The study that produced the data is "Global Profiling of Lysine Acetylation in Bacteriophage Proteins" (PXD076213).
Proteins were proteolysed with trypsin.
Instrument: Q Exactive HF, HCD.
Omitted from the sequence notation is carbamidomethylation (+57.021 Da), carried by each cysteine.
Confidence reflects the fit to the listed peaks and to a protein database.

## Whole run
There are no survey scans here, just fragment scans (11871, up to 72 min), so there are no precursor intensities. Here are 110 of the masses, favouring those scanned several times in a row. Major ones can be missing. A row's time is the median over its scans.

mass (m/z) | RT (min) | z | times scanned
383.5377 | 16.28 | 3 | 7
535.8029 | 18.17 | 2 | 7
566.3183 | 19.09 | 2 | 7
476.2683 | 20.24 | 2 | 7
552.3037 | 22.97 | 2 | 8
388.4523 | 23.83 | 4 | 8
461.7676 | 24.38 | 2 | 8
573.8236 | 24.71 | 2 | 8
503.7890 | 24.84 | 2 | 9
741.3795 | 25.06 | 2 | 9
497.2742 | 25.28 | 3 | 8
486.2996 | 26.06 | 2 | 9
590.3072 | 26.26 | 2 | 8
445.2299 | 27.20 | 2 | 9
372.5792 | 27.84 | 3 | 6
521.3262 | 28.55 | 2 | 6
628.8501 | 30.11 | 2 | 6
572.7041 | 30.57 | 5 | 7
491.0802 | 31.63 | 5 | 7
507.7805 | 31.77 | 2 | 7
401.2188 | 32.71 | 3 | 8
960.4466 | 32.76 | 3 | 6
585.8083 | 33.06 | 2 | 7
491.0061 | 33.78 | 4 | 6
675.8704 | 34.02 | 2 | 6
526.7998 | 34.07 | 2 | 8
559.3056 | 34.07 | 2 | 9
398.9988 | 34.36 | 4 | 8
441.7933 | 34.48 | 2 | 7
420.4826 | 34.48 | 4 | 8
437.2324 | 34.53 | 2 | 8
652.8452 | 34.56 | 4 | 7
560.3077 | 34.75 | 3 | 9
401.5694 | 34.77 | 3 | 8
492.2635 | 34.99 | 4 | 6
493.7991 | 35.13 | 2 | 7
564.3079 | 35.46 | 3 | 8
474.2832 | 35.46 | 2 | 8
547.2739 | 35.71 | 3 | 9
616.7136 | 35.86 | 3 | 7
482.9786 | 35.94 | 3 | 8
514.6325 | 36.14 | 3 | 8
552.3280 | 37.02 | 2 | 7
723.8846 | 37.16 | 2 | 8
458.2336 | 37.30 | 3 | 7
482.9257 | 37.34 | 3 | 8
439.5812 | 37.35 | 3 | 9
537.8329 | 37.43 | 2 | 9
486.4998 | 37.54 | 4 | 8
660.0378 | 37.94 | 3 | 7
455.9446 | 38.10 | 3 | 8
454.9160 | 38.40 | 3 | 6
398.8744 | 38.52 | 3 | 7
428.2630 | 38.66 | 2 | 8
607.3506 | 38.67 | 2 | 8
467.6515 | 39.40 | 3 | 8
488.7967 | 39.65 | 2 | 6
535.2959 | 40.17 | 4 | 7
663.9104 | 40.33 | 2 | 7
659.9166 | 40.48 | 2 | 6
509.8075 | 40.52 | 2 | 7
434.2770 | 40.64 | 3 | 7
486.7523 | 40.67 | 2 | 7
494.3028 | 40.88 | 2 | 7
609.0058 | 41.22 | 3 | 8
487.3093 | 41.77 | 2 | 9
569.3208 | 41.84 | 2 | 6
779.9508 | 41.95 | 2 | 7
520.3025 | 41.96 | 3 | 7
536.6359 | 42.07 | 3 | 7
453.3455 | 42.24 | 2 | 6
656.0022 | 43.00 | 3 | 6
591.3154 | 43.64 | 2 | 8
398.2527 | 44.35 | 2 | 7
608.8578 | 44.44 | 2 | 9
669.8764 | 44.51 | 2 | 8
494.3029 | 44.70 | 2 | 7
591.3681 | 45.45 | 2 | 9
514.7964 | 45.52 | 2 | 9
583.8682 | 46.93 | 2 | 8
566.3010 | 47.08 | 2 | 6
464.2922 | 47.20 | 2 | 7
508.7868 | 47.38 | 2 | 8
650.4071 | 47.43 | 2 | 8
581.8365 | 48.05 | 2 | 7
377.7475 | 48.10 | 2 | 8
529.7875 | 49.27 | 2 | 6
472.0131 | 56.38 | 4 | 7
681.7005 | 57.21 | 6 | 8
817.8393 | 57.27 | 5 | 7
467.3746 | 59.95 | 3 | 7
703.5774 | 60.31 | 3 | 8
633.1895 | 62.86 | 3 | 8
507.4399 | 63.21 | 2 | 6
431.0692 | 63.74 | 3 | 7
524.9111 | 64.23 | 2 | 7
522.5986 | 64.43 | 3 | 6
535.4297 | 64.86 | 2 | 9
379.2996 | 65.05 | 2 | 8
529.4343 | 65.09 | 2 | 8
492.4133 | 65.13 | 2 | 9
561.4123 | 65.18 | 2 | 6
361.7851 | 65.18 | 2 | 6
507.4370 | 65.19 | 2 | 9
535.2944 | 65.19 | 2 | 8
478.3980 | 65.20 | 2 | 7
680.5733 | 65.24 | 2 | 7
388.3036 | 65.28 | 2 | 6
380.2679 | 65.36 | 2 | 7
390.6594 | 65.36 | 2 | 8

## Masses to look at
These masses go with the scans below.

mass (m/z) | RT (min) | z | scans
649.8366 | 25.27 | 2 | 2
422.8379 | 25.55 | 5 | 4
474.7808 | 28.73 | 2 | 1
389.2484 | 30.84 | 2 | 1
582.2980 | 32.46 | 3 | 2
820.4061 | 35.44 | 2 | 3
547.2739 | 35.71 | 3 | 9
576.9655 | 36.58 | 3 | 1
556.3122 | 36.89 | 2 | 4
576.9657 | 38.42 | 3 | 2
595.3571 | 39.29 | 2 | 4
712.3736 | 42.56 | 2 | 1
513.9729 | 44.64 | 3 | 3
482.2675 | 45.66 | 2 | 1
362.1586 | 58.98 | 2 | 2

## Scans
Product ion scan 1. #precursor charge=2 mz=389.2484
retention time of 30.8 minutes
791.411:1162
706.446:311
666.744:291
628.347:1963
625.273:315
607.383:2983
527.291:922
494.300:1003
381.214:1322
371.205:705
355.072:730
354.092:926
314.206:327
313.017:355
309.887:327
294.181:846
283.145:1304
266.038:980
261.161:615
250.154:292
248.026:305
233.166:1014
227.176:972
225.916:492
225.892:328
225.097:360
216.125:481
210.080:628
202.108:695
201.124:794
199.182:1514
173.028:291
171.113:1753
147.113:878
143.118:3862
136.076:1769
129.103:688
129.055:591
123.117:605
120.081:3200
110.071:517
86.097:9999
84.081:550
Assignment: AVLLSFK
ID confidence: 0.95
Ion assignments: 86.10 (Imm-L/I), 143.12 (a2), 120.08 (Imm-F), 607.38 (y5), 171.11 (b2), 199.18 (internal-LL-CO), 381.21 (y3), 494.30 (y4), 227.18 (internal-LL), 147.11 (y1), 294.18 (y2), 201.12 (internal-LS), 129.10 (y1-H2O), 84.08 (Imm-K-NH3), 314.21 (internal-LLS), 706.45 (y6)

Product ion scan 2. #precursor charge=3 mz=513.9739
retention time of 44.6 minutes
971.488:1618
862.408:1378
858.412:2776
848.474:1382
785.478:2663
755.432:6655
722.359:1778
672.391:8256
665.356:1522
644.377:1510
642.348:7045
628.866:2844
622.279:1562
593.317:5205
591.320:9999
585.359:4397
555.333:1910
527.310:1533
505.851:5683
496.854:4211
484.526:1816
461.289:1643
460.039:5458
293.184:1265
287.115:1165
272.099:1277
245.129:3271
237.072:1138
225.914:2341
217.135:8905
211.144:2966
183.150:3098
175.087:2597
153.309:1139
Assignment: KGVELDLLSPDLLK
ID confidence: 0.90
Ion assignments: 672.39 (y6), 642.35 (b6), 755.43 (b7), 585.36 (y5), 785.48 (y7), 555.33 (y10-NH3^2), 527.31 (b5), 293.18 (y5^2)

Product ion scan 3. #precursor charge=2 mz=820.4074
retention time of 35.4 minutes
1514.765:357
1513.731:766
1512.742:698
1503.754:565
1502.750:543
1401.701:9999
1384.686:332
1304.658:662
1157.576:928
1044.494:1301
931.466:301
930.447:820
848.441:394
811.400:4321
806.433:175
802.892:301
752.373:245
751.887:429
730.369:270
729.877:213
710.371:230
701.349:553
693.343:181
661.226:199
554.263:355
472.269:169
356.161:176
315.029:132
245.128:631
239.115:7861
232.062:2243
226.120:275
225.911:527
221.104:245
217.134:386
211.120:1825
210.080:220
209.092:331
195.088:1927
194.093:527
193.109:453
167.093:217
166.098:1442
Assignment: HTPFLNGYRPQFY
ID confidence: 0.99
Ion assignments: 1401.70 (y11), 239.12 (b2), 811.40 (prec-H2O^2), 211.12 (a2), 1044.49 (y8), 1157.58 (y9), 930.45 (b8), 1304.66 (y10), 245.13 (internal-PF), 1503.75 (y12 iso1), 701.35 (y11^2), 1502.75 (y12), 751.89 (y12^2), 217.13 (internal-PF-CO), 554.26 (y4), 1384.69 (y11-NH3), 226.12 (internal-PQ), 221.10 (b2-H2O), 710.37 (b6), 729.88 (b12^2), 693.34 (b6-NH3)

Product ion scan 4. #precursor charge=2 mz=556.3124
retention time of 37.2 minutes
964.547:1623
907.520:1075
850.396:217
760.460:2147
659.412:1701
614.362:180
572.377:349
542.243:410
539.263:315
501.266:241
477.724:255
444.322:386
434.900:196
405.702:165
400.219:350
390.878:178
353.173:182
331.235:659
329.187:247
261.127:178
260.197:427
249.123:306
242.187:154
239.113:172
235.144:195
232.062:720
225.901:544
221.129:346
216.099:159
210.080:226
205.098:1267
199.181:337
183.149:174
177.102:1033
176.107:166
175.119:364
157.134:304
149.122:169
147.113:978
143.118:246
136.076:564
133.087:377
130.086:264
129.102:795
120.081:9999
Assignment: FGFTSQIALK
ID confidence: 0.99
Ion assignments: 120.08 (Imm-F), 760.46 (y7), 659.41 (y6), 964.55 (y9), 205.10 (b2), 907.52 (y8), 177.10 (a2), 147.11 (y1), 129.10 (y1-H2O), 331.24 (y3), 260.20 (y2), 444.32 (y4), 400.22 (internal-SQIA), 572.38 (y5), 221.13 (internal-FT-CO), 249.12 (internal-FT), 130.09 (y1-NH3), 216.10 (internal-SQ), 242.19 (y2-H2O)

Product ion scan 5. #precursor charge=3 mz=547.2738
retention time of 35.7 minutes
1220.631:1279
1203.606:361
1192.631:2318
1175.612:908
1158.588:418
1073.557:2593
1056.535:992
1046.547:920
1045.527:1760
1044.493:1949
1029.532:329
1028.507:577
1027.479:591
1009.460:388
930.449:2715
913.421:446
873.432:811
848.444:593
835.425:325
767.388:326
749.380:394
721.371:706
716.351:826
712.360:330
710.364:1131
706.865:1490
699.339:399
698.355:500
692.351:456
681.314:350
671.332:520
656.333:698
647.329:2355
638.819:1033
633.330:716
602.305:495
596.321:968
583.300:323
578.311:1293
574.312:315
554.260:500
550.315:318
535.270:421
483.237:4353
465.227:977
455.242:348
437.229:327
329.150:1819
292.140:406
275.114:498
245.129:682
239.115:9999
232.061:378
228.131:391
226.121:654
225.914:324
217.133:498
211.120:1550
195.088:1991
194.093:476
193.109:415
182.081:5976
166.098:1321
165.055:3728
Same neutral mass as scan 3, at another charge and at about the same time. Recurring here: that scan's b2, b6, b8, y4 and y8.
Assignment: HTPFLNGYRPQFY
ID confidence: 0.99
Ion assignments: 239.12 (b2), 182.08 (y1), 483.24 (b4), 930.45 (b8), 647.33 (b11-H2O^2), 1044.49 (y8), 329.15 (y2), 211.12 (a2), 578.31 (b5-H2O), 710.36 (b6), 465.23 (b4-H2O), 596.32 (b5), 873.43 (y6), 656.33 (b11^2), 245.13 (internal-PF), 226.12 (internal-PQ), 554.26 (y4), 217.13 (internal-PF-CO), 692.35 (b6-H2O), 913.42 (b8-NH3), 535.27 (b9-NH3^2), 749.38 (b7-H2O), 455.24 (a4), 767.39 (b7), 583.30 (b10-H2O^2)

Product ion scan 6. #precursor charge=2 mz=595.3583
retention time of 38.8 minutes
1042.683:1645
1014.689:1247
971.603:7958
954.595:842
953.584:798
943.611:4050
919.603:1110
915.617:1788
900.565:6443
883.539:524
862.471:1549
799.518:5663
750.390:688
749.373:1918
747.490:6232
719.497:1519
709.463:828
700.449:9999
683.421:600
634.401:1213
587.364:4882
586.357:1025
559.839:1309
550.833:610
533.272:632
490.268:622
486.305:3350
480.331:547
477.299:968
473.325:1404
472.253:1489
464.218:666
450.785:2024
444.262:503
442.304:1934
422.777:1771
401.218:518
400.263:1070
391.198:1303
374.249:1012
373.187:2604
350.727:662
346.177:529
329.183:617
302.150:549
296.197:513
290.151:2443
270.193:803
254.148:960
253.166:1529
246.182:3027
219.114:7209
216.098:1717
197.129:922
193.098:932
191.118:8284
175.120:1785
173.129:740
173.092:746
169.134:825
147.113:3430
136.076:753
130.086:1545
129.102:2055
Assignment: AFATVINGLKR
ID confidence: 0.99
Ion assignments: 700.45 (y6), 191.12 (a2), 971.60 (y9), 219.11 (b2), 900.57 (y8), 799.52 (y7), 587.36 (y5), 486.31 (y9^2), 373.19 (b4-H2O), 290.15 (b3), 450.79 (y8^2), 175.12 (y1), 472.25 (b5-H2O), 473.33 (y4), 559.84 (y10^2), 391.20 (b4), 400.26 (y7^2), 586.36 (prec-H2O^2), 477.30 (y9-H2O^2), 954.60 (y9-H2O iso1), 953.58 (y9-H2O), 173.09 (internal-AT), 350.73 (y6^2), 490.27 (b5), 550.83 (y10-H2O^2), 683.42 (y6-NH3), 883.54 (y8-NH3)

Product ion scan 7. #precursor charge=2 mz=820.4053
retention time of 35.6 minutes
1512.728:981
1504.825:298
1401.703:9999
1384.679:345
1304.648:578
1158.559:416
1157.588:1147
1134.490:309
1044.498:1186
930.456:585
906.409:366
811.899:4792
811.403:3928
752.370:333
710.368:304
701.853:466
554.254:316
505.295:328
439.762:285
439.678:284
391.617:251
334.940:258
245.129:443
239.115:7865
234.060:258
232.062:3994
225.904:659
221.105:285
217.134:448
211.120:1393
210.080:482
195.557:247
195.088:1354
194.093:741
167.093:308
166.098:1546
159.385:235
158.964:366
The same neutral mass as scan 5, at another charge and at about the same time. Recurring here: that scan's b2, b6, b8 and y8.
Assignment: HTPFLNGYRPQFY
ID confidence: 0.99
Ion assignments: 1401.70 (y11), 239.12 (b2), 811.90 (prec-NH3^2), 811.40 (prec-H2O^2), 211.12 (a2), 1044.50 (y8), 1157.59 (y9), 930.46 (b8), 1304.65 (y10), 217.13 (internal-PF-CO), 245.13 (internal-PF), 1384.68 (y11-NH3), 710.37 (b6), 221.11 (b2-H2O)

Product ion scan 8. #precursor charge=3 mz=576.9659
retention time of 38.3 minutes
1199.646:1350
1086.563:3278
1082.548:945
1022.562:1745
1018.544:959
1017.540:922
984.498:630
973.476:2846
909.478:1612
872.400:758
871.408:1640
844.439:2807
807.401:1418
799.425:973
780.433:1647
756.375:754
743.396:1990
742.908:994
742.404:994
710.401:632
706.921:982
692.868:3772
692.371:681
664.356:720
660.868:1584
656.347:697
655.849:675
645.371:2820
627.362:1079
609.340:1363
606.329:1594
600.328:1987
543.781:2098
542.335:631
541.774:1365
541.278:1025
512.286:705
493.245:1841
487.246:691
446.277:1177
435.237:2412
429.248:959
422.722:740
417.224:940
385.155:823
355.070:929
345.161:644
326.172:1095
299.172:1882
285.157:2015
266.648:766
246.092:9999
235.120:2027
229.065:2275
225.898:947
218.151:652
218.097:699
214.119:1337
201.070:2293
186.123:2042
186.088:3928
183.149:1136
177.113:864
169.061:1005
Assignment: MNVGQILETHLGM(+15.99)AAK
ID confidence: 0.99
Ion assignments: 246.09 (b2), 186.09 (internal-GQ), 692.87 (y13^2), 1086.56 (y10), 973.48 (y9), 844.44 (y8), 229.07 (b2-NH3), 543.78 (y10^2), 186.12 (internal-NV-CO), 285.16 (internal-VGQ), 743.40 (y7), 600.33 (y11^2), 299.17 (internal-GQI), 493.25 (y5), 1022.56 (y10-CH4SO), 909.48 (y9-CH4SO), 606.33 (y6), 660.87 (y13-CH4SO^2), 1199.65 (y11), 214.12 (internal-NV), 742.91 (y14^2 iso1), 742.40 (y14^2), 799.43 (y15^2), 429.25 (y5-CH4SO), 385.16 (b4-NH3), 756.38 (b14^2), 422.72 (y8^2), 664.36 (y12^2), 218.10 (a2), 656.35 (y12-NH3^2 iso1), 487.25 (y9^2), 655.85 (y12-NH3^2), 218.15 (y2), 345.16 (b3), 710.40 (y14-CH4SO^2), 542.34 (y6-CH4SO)
Likely co-fragmented peptide: HPSIPLPLDM(+15.99)YGTLR/3 at m/z 575.97, with 235.12 (b2), 435.24 (b4), 446.28 (y4), 609.34 (y5), 645.37 (b6)

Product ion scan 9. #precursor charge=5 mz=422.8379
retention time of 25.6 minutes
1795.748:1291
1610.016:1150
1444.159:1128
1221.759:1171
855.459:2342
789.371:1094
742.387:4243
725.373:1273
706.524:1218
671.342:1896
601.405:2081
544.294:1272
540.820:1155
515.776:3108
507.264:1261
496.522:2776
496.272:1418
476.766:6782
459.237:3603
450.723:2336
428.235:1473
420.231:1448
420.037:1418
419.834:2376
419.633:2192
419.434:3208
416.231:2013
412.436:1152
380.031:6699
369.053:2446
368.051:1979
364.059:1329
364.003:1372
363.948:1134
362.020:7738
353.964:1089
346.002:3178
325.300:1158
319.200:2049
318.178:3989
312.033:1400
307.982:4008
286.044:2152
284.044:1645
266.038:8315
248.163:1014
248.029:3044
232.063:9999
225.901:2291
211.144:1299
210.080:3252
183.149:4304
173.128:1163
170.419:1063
Assignment: KKGHHEAELKPLAQSHATK
ID confidence: 0.90
Ion assignments: 476.77 (y9^2), 742.39 (y7), 318.18 (y9^3), 459.24 (b8^2), 419.43 (prec-NH3^5), 515.78 (b9^2), 419.83 (prec-NH3^5 iso2), 855.46 (y8), 450.72 (b8-NH3^2), 419.63 (prec-NH3^5 iso1), 319.20 (y3), 671.34 (y6), 428.24 (y8^2), 420.04 (prec-NH3^5 iso3), 507.26 (b9-NH3^2), 540.82 (y10^2), 248.16 (y2)

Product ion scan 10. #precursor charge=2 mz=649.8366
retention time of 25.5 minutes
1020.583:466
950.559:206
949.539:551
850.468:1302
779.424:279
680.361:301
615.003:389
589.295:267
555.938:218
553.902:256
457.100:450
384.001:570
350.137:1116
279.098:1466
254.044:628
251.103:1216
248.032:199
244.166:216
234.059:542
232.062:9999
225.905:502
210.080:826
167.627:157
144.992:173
Assignment: DYAVAVYTTAPK
ID confidence: 0.99
Ion assignments: 279.10 (b2), 850.47 (y8), 251.10 (a2), 350.14 (b3), 949.54 (y9), 1020.58 (y10), 680.36 (y6), 779.42 (y7), 244.17 (y2)

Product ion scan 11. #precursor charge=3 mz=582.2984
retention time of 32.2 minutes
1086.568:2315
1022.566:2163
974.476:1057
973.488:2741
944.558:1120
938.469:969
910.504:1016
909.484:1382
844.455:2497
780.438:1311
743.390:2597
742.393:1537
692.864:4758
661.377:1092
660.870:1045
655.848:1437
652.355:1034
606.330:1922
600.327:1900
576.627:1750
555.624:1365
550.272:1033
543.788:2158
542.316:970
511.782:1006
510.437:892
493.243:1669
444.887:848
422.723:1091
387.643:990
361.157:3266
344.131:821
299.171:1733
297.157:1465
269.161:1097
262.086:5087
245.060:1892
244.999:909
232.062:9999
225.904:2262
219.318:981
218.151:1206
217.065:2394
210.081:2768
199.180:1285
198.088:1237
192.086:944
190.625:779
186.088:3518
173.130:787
Compared with scan 8, this peptide measures about 16.00 Da heavier. Shared peaks include scan 8's y7, y8^2, y9, y10, y10^2, y11^2, y13^2 and y14^2. Shifted by that mass: that scan's b2 to 262.09, b3 to 361.16.
Assignment: M(+15.99)NVGQILETHLGM(+15.99)AAK
ID confidence: 0.99
Ion assignments: 262.09 (b2), 692.86 (y13^2), 186.09 (internal-GQ), 361.16 (b3), 973.49 (y9), 743.39 (y7), 1086.57 (y10), 1022.57 (y10-CH4SO), 543.79 (y10^2), 606.33 (y6), 600.33 (y11^2), 245.06 (b2-NH3), 576.63 (prec-NH3^3), 299.17 (internal-GQI), 493.24 (y5), 742.39 (y14^2), 297.16 (b3-CH4SO), 655.85 (y12-NH3^2), 909.48 (y9-CH4SO), 780.44 (y8-CH4SO), 198.09 (b2-CH4SO), 218.15 (y2), 661.38 (y13-CH4SO^2 iso1), 422.72 (y8^2), 660.87 (y13-CH4SO^2), 344.13 (b3-NH3)

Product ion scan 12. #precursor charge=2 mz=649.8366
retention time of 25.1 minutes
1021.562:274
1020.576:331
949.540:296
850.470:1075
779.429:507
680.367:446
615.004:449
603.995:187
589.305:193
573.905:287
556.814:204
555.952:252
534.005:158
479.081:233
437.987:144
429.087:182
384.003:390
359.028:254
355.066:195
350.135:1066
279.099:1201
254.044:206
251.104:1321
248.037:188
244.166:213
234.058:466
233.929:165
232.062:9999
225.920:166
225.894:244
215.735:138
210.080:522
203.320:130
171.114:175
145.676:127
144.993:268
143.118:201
The same precursor as scan 10 and at about the same time. Recurring here: that scan's b2, b3, y2, y6, y7, y8, y9 and y10.
Assignment: DYAVAVYTTAPK
ID confidence: 0.99
Ion assignments: 251.10 (a2), 279.10 (b2), 850.47 (y8), 350.14 (b3), 779.43 (y7), 680.37 (y6), 1020.58 (y10), 949.54 (y9), 244.17 (y2)

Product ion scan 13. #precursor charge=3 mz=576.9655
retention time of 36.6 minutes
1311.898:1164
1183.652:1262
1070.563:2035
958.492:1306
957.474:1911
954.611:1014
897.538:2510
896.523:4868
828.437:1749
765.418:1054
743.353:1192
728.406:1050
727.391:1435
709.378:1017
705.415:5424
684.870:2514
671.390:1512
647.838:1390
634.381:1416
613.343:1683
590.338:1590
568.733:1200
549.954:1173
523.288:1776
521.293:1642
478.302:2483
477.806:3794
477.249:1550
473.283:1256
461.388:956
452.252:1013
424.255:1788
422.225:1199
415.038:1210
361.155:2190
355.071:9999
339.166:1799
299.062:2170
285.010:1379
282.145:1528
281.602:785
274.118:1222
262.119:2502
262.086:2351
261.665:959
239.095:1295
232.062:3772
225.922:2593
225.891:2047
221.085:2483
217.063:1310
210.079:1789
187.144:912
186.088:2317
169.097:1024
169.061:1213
Relative to scan 11, this peptide measures about 16.00 Da lighter. Recurring here: that scan's b2 and b3. Moved by the same mass: that scan's y5 to 477.25, y6 to 590.34, y7 to 727.39, y9 to 957.47, y10 to 1070.56.
Assignment: M(+15.99)NVGQILETHLGMAAK
ID confidence: 0.99
Ion assignments: 684.87 (y13^2), 262.09 (b2), 361.16 (b3), 1070.56 (y10), 957.47 (y9), 828.44 (y8), 590.34 (y6), 477.25 (y5), 727.39 (y7), 647.84 (y12-NH3^2), 1183.65 (y11)

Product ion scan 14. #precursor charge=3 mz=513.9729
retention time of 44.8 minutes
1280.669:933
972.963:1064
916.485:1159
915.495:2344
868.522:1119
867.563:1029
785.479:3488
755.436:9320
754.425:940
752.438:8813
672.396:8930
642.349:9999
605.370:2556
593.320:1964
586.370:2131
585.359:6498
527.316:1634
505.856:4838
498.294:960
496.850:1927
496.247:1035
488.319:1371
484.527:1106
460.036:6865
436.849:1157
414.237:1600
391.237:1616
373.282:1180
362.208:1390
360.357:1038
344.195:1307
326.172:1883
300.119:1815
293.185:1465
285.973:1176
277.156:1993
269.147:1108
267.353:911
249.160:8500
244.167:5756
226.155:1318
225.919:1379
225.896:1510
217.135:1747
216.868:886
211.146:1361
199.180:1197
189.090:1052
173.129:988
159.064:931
The same precursor as scan 2 and at about the same time. Recurring here: that scan's b5, b6, b7, y5, y5^2, y6 and y7.
Assignment: KGVELDLLSPDLLK
ID confidence: 0.99
Ion assignments: 642.35 (b6), 755.44 (b7), 672.40 (y6), 585.36 (y5), 785.48 (y7), 326.17 (internal-PDL), 300.12 (internal-SPD), 527.32 (b5), 414.24 (b4), 293.19 (y5^2), 373.28 (y3), 868.52 (b8), 498.29 (y9-H2O^2)
Likely co-fragmented peptide: LYFTLFPK/2 at m/z 514.80, with 244.17 (y2), 277.16 (b2), 391.24 (y3), 605.37 (y5), 752.44 (y6), 915.50 (y7)

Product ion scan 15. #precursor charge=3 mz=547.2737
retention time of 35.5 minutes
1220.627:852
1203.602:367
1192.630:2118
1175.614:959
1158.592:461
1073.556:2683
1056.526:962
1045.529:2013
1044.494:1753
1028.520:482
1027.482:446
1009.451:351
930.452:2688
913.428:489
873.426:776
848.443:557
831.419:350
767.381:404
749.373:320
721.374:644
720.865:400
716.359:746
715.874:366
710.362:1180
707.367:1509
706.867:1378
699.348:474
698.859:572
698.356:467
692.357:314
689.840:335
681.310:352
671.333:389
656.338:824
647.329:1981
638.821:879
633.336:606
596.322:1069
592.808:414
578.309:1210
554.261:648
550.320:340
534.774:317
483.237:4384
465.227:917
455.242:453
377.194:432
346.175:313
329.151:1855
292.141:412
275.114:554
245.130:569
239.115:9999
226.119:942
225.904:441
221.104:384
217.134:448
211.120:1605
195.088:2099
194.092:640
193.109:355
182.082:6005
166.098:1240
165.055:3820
Same precursor as scan 5 and at about the same time. Recurring here: scan 5's b7, b8, b11^2, y1, y2, y4, y6 and y8.
Assignment: HTPFLNGYRPQFY
ID confidence: 0.99
Ion assignments: 239.12 (b2), 182.08 (y1), 483.24 (b4), 930.45 (b8), 647.33 (b11-H2O^2), 329.15 (y2), 1044.49 (y8), 211.12 (a2), 578.31 (b5-H2O), 710.36 (b6), 596.32 (b5), 226.12 (internal-PQ), 465.23 (b4-H2O), 656.34 (b11^2), 873.43 (y6), 554.26 (y4), 245.13 (internal-PF), 913.43 (b8-NH3), 455.24 (a4), 217.13 (internal-PF-CO), 377.19 (internal-GYR), 767.38 (b7), 720.87 (b12-H2O^2), 221.10 (b2-H2O), 749.37 (b7-H2O), 534.77 (b9-H2O^2), 692.36 (b6-H2O), 346.18 (internal-TPF)

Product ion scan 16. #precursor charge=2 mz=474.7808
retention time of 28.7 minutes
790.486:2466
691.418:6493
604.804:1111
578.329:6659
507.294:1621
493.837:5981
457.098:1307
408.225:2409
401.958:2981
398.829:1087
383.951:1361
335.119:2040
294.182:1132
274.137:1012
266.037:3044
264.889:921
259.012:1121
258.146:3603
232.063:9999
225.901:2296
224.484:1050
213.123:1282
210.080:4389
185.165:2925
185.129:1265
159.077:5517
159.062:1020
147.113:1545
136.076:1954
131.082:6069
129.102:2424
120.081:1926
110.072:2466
Assignment: SAVLAVNFK
ID confidence: 0.99
Ion assignments: 578.33 (y5), 691.42 (y6), 131.08 (a2), 159.08 (b2), 258.15 (b3), 790.49 (y7), 129.10 (y1-H2O), 408.23 (y3), 120.08 (Imm-F), 507.29 (y4), 147.11 (y1), 185.13 (internal-LA), 294.18 (y2)

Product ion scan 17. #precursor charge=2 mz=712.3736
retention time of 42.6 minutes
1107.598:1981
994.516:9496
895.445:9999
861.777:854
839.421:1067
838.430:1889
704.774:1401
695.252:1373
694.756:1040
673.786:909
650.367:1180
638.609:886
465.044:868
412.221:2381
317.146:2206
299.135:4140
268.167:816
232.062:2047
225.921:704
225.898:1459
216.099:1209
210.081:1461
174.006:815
Assignment: SGATIVGGMFAGLSR
ID confidence: 0.90
Ion assignments: 895.45 (y9), 994.52 (y10), 299.14 (b4-H2O), 412.22 (b5-H2O), 317.15 (b4), 1107.60 (y11), 838.43 (y8), 216.10 (b3), 650.37 (y6)

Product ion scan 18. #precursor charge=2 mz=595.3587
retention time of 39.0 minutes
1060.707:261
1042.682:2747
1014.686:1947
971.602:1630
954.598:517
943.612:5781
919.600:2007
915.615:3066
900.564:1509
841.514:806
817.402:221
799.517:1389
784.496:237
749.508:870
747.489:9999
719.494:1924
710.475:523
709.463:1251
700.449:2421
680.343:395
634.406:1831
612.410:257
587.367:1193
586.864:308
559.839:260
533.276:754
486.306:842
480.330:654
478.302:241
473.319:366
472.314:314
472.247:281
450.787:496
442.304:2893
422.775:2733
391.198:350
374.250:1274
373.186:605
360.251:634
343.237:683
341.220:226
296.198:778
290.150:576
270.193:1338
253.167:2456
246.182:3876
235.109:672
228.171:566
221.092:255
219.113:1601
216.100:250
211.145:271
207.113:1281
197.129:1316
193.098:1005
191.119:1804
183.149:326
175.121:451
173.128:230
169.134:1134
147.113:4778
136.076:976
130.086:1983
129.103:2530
Same precursor as scan 6 and at about the same time. Recurring here: that scan's y5, y6, y7, y8, y8^2, y9, y9^2 and y10^2.
Assignment: AFATVINGLKR
ID confidence: 0.99
Ion assignments: 700.45 (y6), 191.12 (a2), 971.60 (y9), 219.11 (b2), 900.56 (y8), 799.52 (y7), 587.37 (y5), 486.31 (y9^2), 373.19 (b4-H2O), 290.15 (b3), 450.79 (y8^2), 175.12 (y1), 473.32 (y4), 391.20 (b4), 559.84 (y10^2)

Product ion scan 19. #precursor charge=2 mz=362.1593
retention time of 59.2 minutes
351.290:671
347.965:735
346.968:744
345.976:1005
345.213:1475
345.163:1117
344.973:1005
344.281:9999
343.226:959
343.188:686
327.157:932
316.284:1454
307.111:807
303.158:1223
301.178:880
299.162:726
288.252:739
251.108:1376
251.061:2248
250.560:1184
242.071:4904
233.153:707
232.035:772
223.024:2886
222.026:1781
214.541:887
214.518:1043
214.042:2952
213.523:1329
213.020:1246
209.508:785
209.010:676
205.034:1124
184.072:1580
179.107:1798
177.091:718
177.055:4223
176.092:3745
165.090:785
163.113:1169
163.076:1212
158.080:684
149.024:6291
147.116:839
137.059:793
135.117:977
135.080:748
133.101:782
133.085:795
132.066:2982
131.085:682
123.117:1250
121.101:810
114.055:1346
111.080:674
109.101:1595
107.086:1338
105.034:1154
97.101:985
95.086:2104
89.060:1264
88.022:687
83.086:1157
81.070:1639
Assignment: ADGSSMR
ID confidence: 0.35
Ion assignments: no assignments

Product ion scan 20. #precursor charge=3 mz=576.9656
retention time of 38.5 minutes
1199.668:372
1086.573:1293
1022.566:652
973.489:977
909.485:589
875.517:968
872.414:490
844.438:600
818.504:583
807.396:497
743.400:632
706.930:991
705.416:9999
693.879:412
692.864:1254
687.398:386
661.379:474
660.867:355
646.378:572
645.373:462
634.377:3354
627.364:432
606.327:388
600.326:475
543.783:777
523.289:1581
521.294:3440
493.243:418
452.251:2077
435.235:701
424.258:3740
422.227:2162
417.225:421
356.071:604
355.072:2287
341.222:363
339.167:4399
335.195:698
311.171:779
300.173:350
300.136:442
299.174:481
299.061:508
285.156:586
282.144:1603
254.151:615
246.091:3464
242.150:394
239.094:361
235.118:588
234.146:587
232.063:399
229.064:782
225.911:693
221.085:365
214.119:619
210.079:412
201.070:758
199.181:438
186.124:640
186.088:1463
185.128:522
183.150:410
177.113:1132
The same precursor as scan 8 and at about the same time. Shared peaks include scan 8's y7, y8, y9, y10, y10^2, y11, y11^2 and y13^2.
Assignment: MNVGQILETHLGM(+15.99)AAK
ID confidence: 0.99
Ion assignments: 246.09 (b2), 1086.57 (y10), 692.86 (y13^2), 973.49 (y9), 229.06 (b2-NH3), 543.78 (y10^2), 1022.57 (y10-CH4SO), 743.40 (y7), 844.44 (y8), 909.49 (y9-CH4SO), 600.33 (y11^2), 493.24 (y5), 606.33 (y6), 1199.67 (y11), 660.87 (y13-CH4SO^2)

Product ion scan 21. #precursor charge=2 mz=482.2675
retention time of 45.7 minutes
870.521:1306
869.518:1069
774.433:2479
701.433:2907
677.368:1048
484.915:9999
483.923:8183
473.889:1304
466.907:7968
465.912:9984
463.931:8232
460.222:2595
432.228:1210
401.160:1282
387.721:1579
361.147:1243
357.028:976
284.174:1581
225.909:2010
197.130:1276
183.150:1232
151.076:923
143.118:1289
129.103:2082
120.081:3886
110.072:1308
Assignment: unknown

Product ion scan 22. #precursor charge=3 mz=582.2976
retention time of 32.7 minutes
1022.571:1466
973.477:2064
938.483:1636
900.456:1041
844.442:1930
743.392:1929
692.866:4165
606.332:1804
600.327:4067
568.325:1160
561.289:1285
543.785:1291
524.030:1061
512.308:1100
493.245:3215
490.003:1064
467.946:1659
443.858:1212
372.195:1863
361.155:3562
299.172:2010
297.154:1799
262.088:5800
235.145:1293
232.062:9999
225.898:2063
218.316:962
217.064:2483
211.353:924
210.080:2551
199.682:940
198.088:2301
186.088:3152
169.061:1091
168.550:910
Same precursor as scan 11 and at about the same time. Shared peaks include that scan's b3, y5, y6, y7, y9, y10^2, y11^2 and y13^2.
Assignment: M(+15.99)NVGQILETHLGM(+15.99)AAK
ID confidence: 0.99
Ion assignments: 262.09 (b2), 692.87 (y13^2), 600.33 (y11^2), 361.16 (b3), 493.25 (y5), 186.09 (internal-GQ), 198.09 (b2-CH4SO), 973.48 (y9), 299.17 (internal-GQI), 844.44 (y8), 743.39 (y7), 372.20 (y7^2), 606.33 (y6), 297.15 (b3-CH4SO), 1022.57 (y10-CH4SO), 543.79 (y10^2), 568.33 (y11-CH4SO^2)

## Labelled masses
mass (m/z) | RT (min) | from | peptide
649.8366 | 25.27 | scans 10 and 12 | DYAVAVYTTAPK
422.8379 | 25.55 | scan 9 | KKGHHEAELKPLAQSHATK
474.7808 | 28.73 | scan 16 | SAVLAVNFK
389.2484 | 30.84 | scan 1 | AVLLSFK
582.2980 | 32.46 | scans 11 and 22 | M(+15.99)NVGQILETHLGM(+15.99)AAK
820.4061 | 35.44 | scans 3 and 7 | HTPFLNGYRPQFY
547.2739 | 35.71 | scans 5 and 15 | HTPFLNGYRPQFY
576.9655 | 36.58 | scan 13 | M(+15.99)NVGQILETHLGMAAK
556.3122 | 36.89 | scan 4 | FGFTSQIALK
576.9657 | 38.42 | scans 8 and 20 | MNVGQILETHLGM(+15.99)AAK
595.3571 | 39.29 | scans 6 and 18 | AFATVINGLKR
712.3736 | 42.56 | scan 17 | SGATIVGGMFAGLSR
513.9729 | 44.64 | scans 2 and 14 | KGVELDLLSPDLLK
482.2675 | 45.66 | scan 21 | unknown
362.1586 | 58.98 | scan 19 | ADGSSMR (only a guess)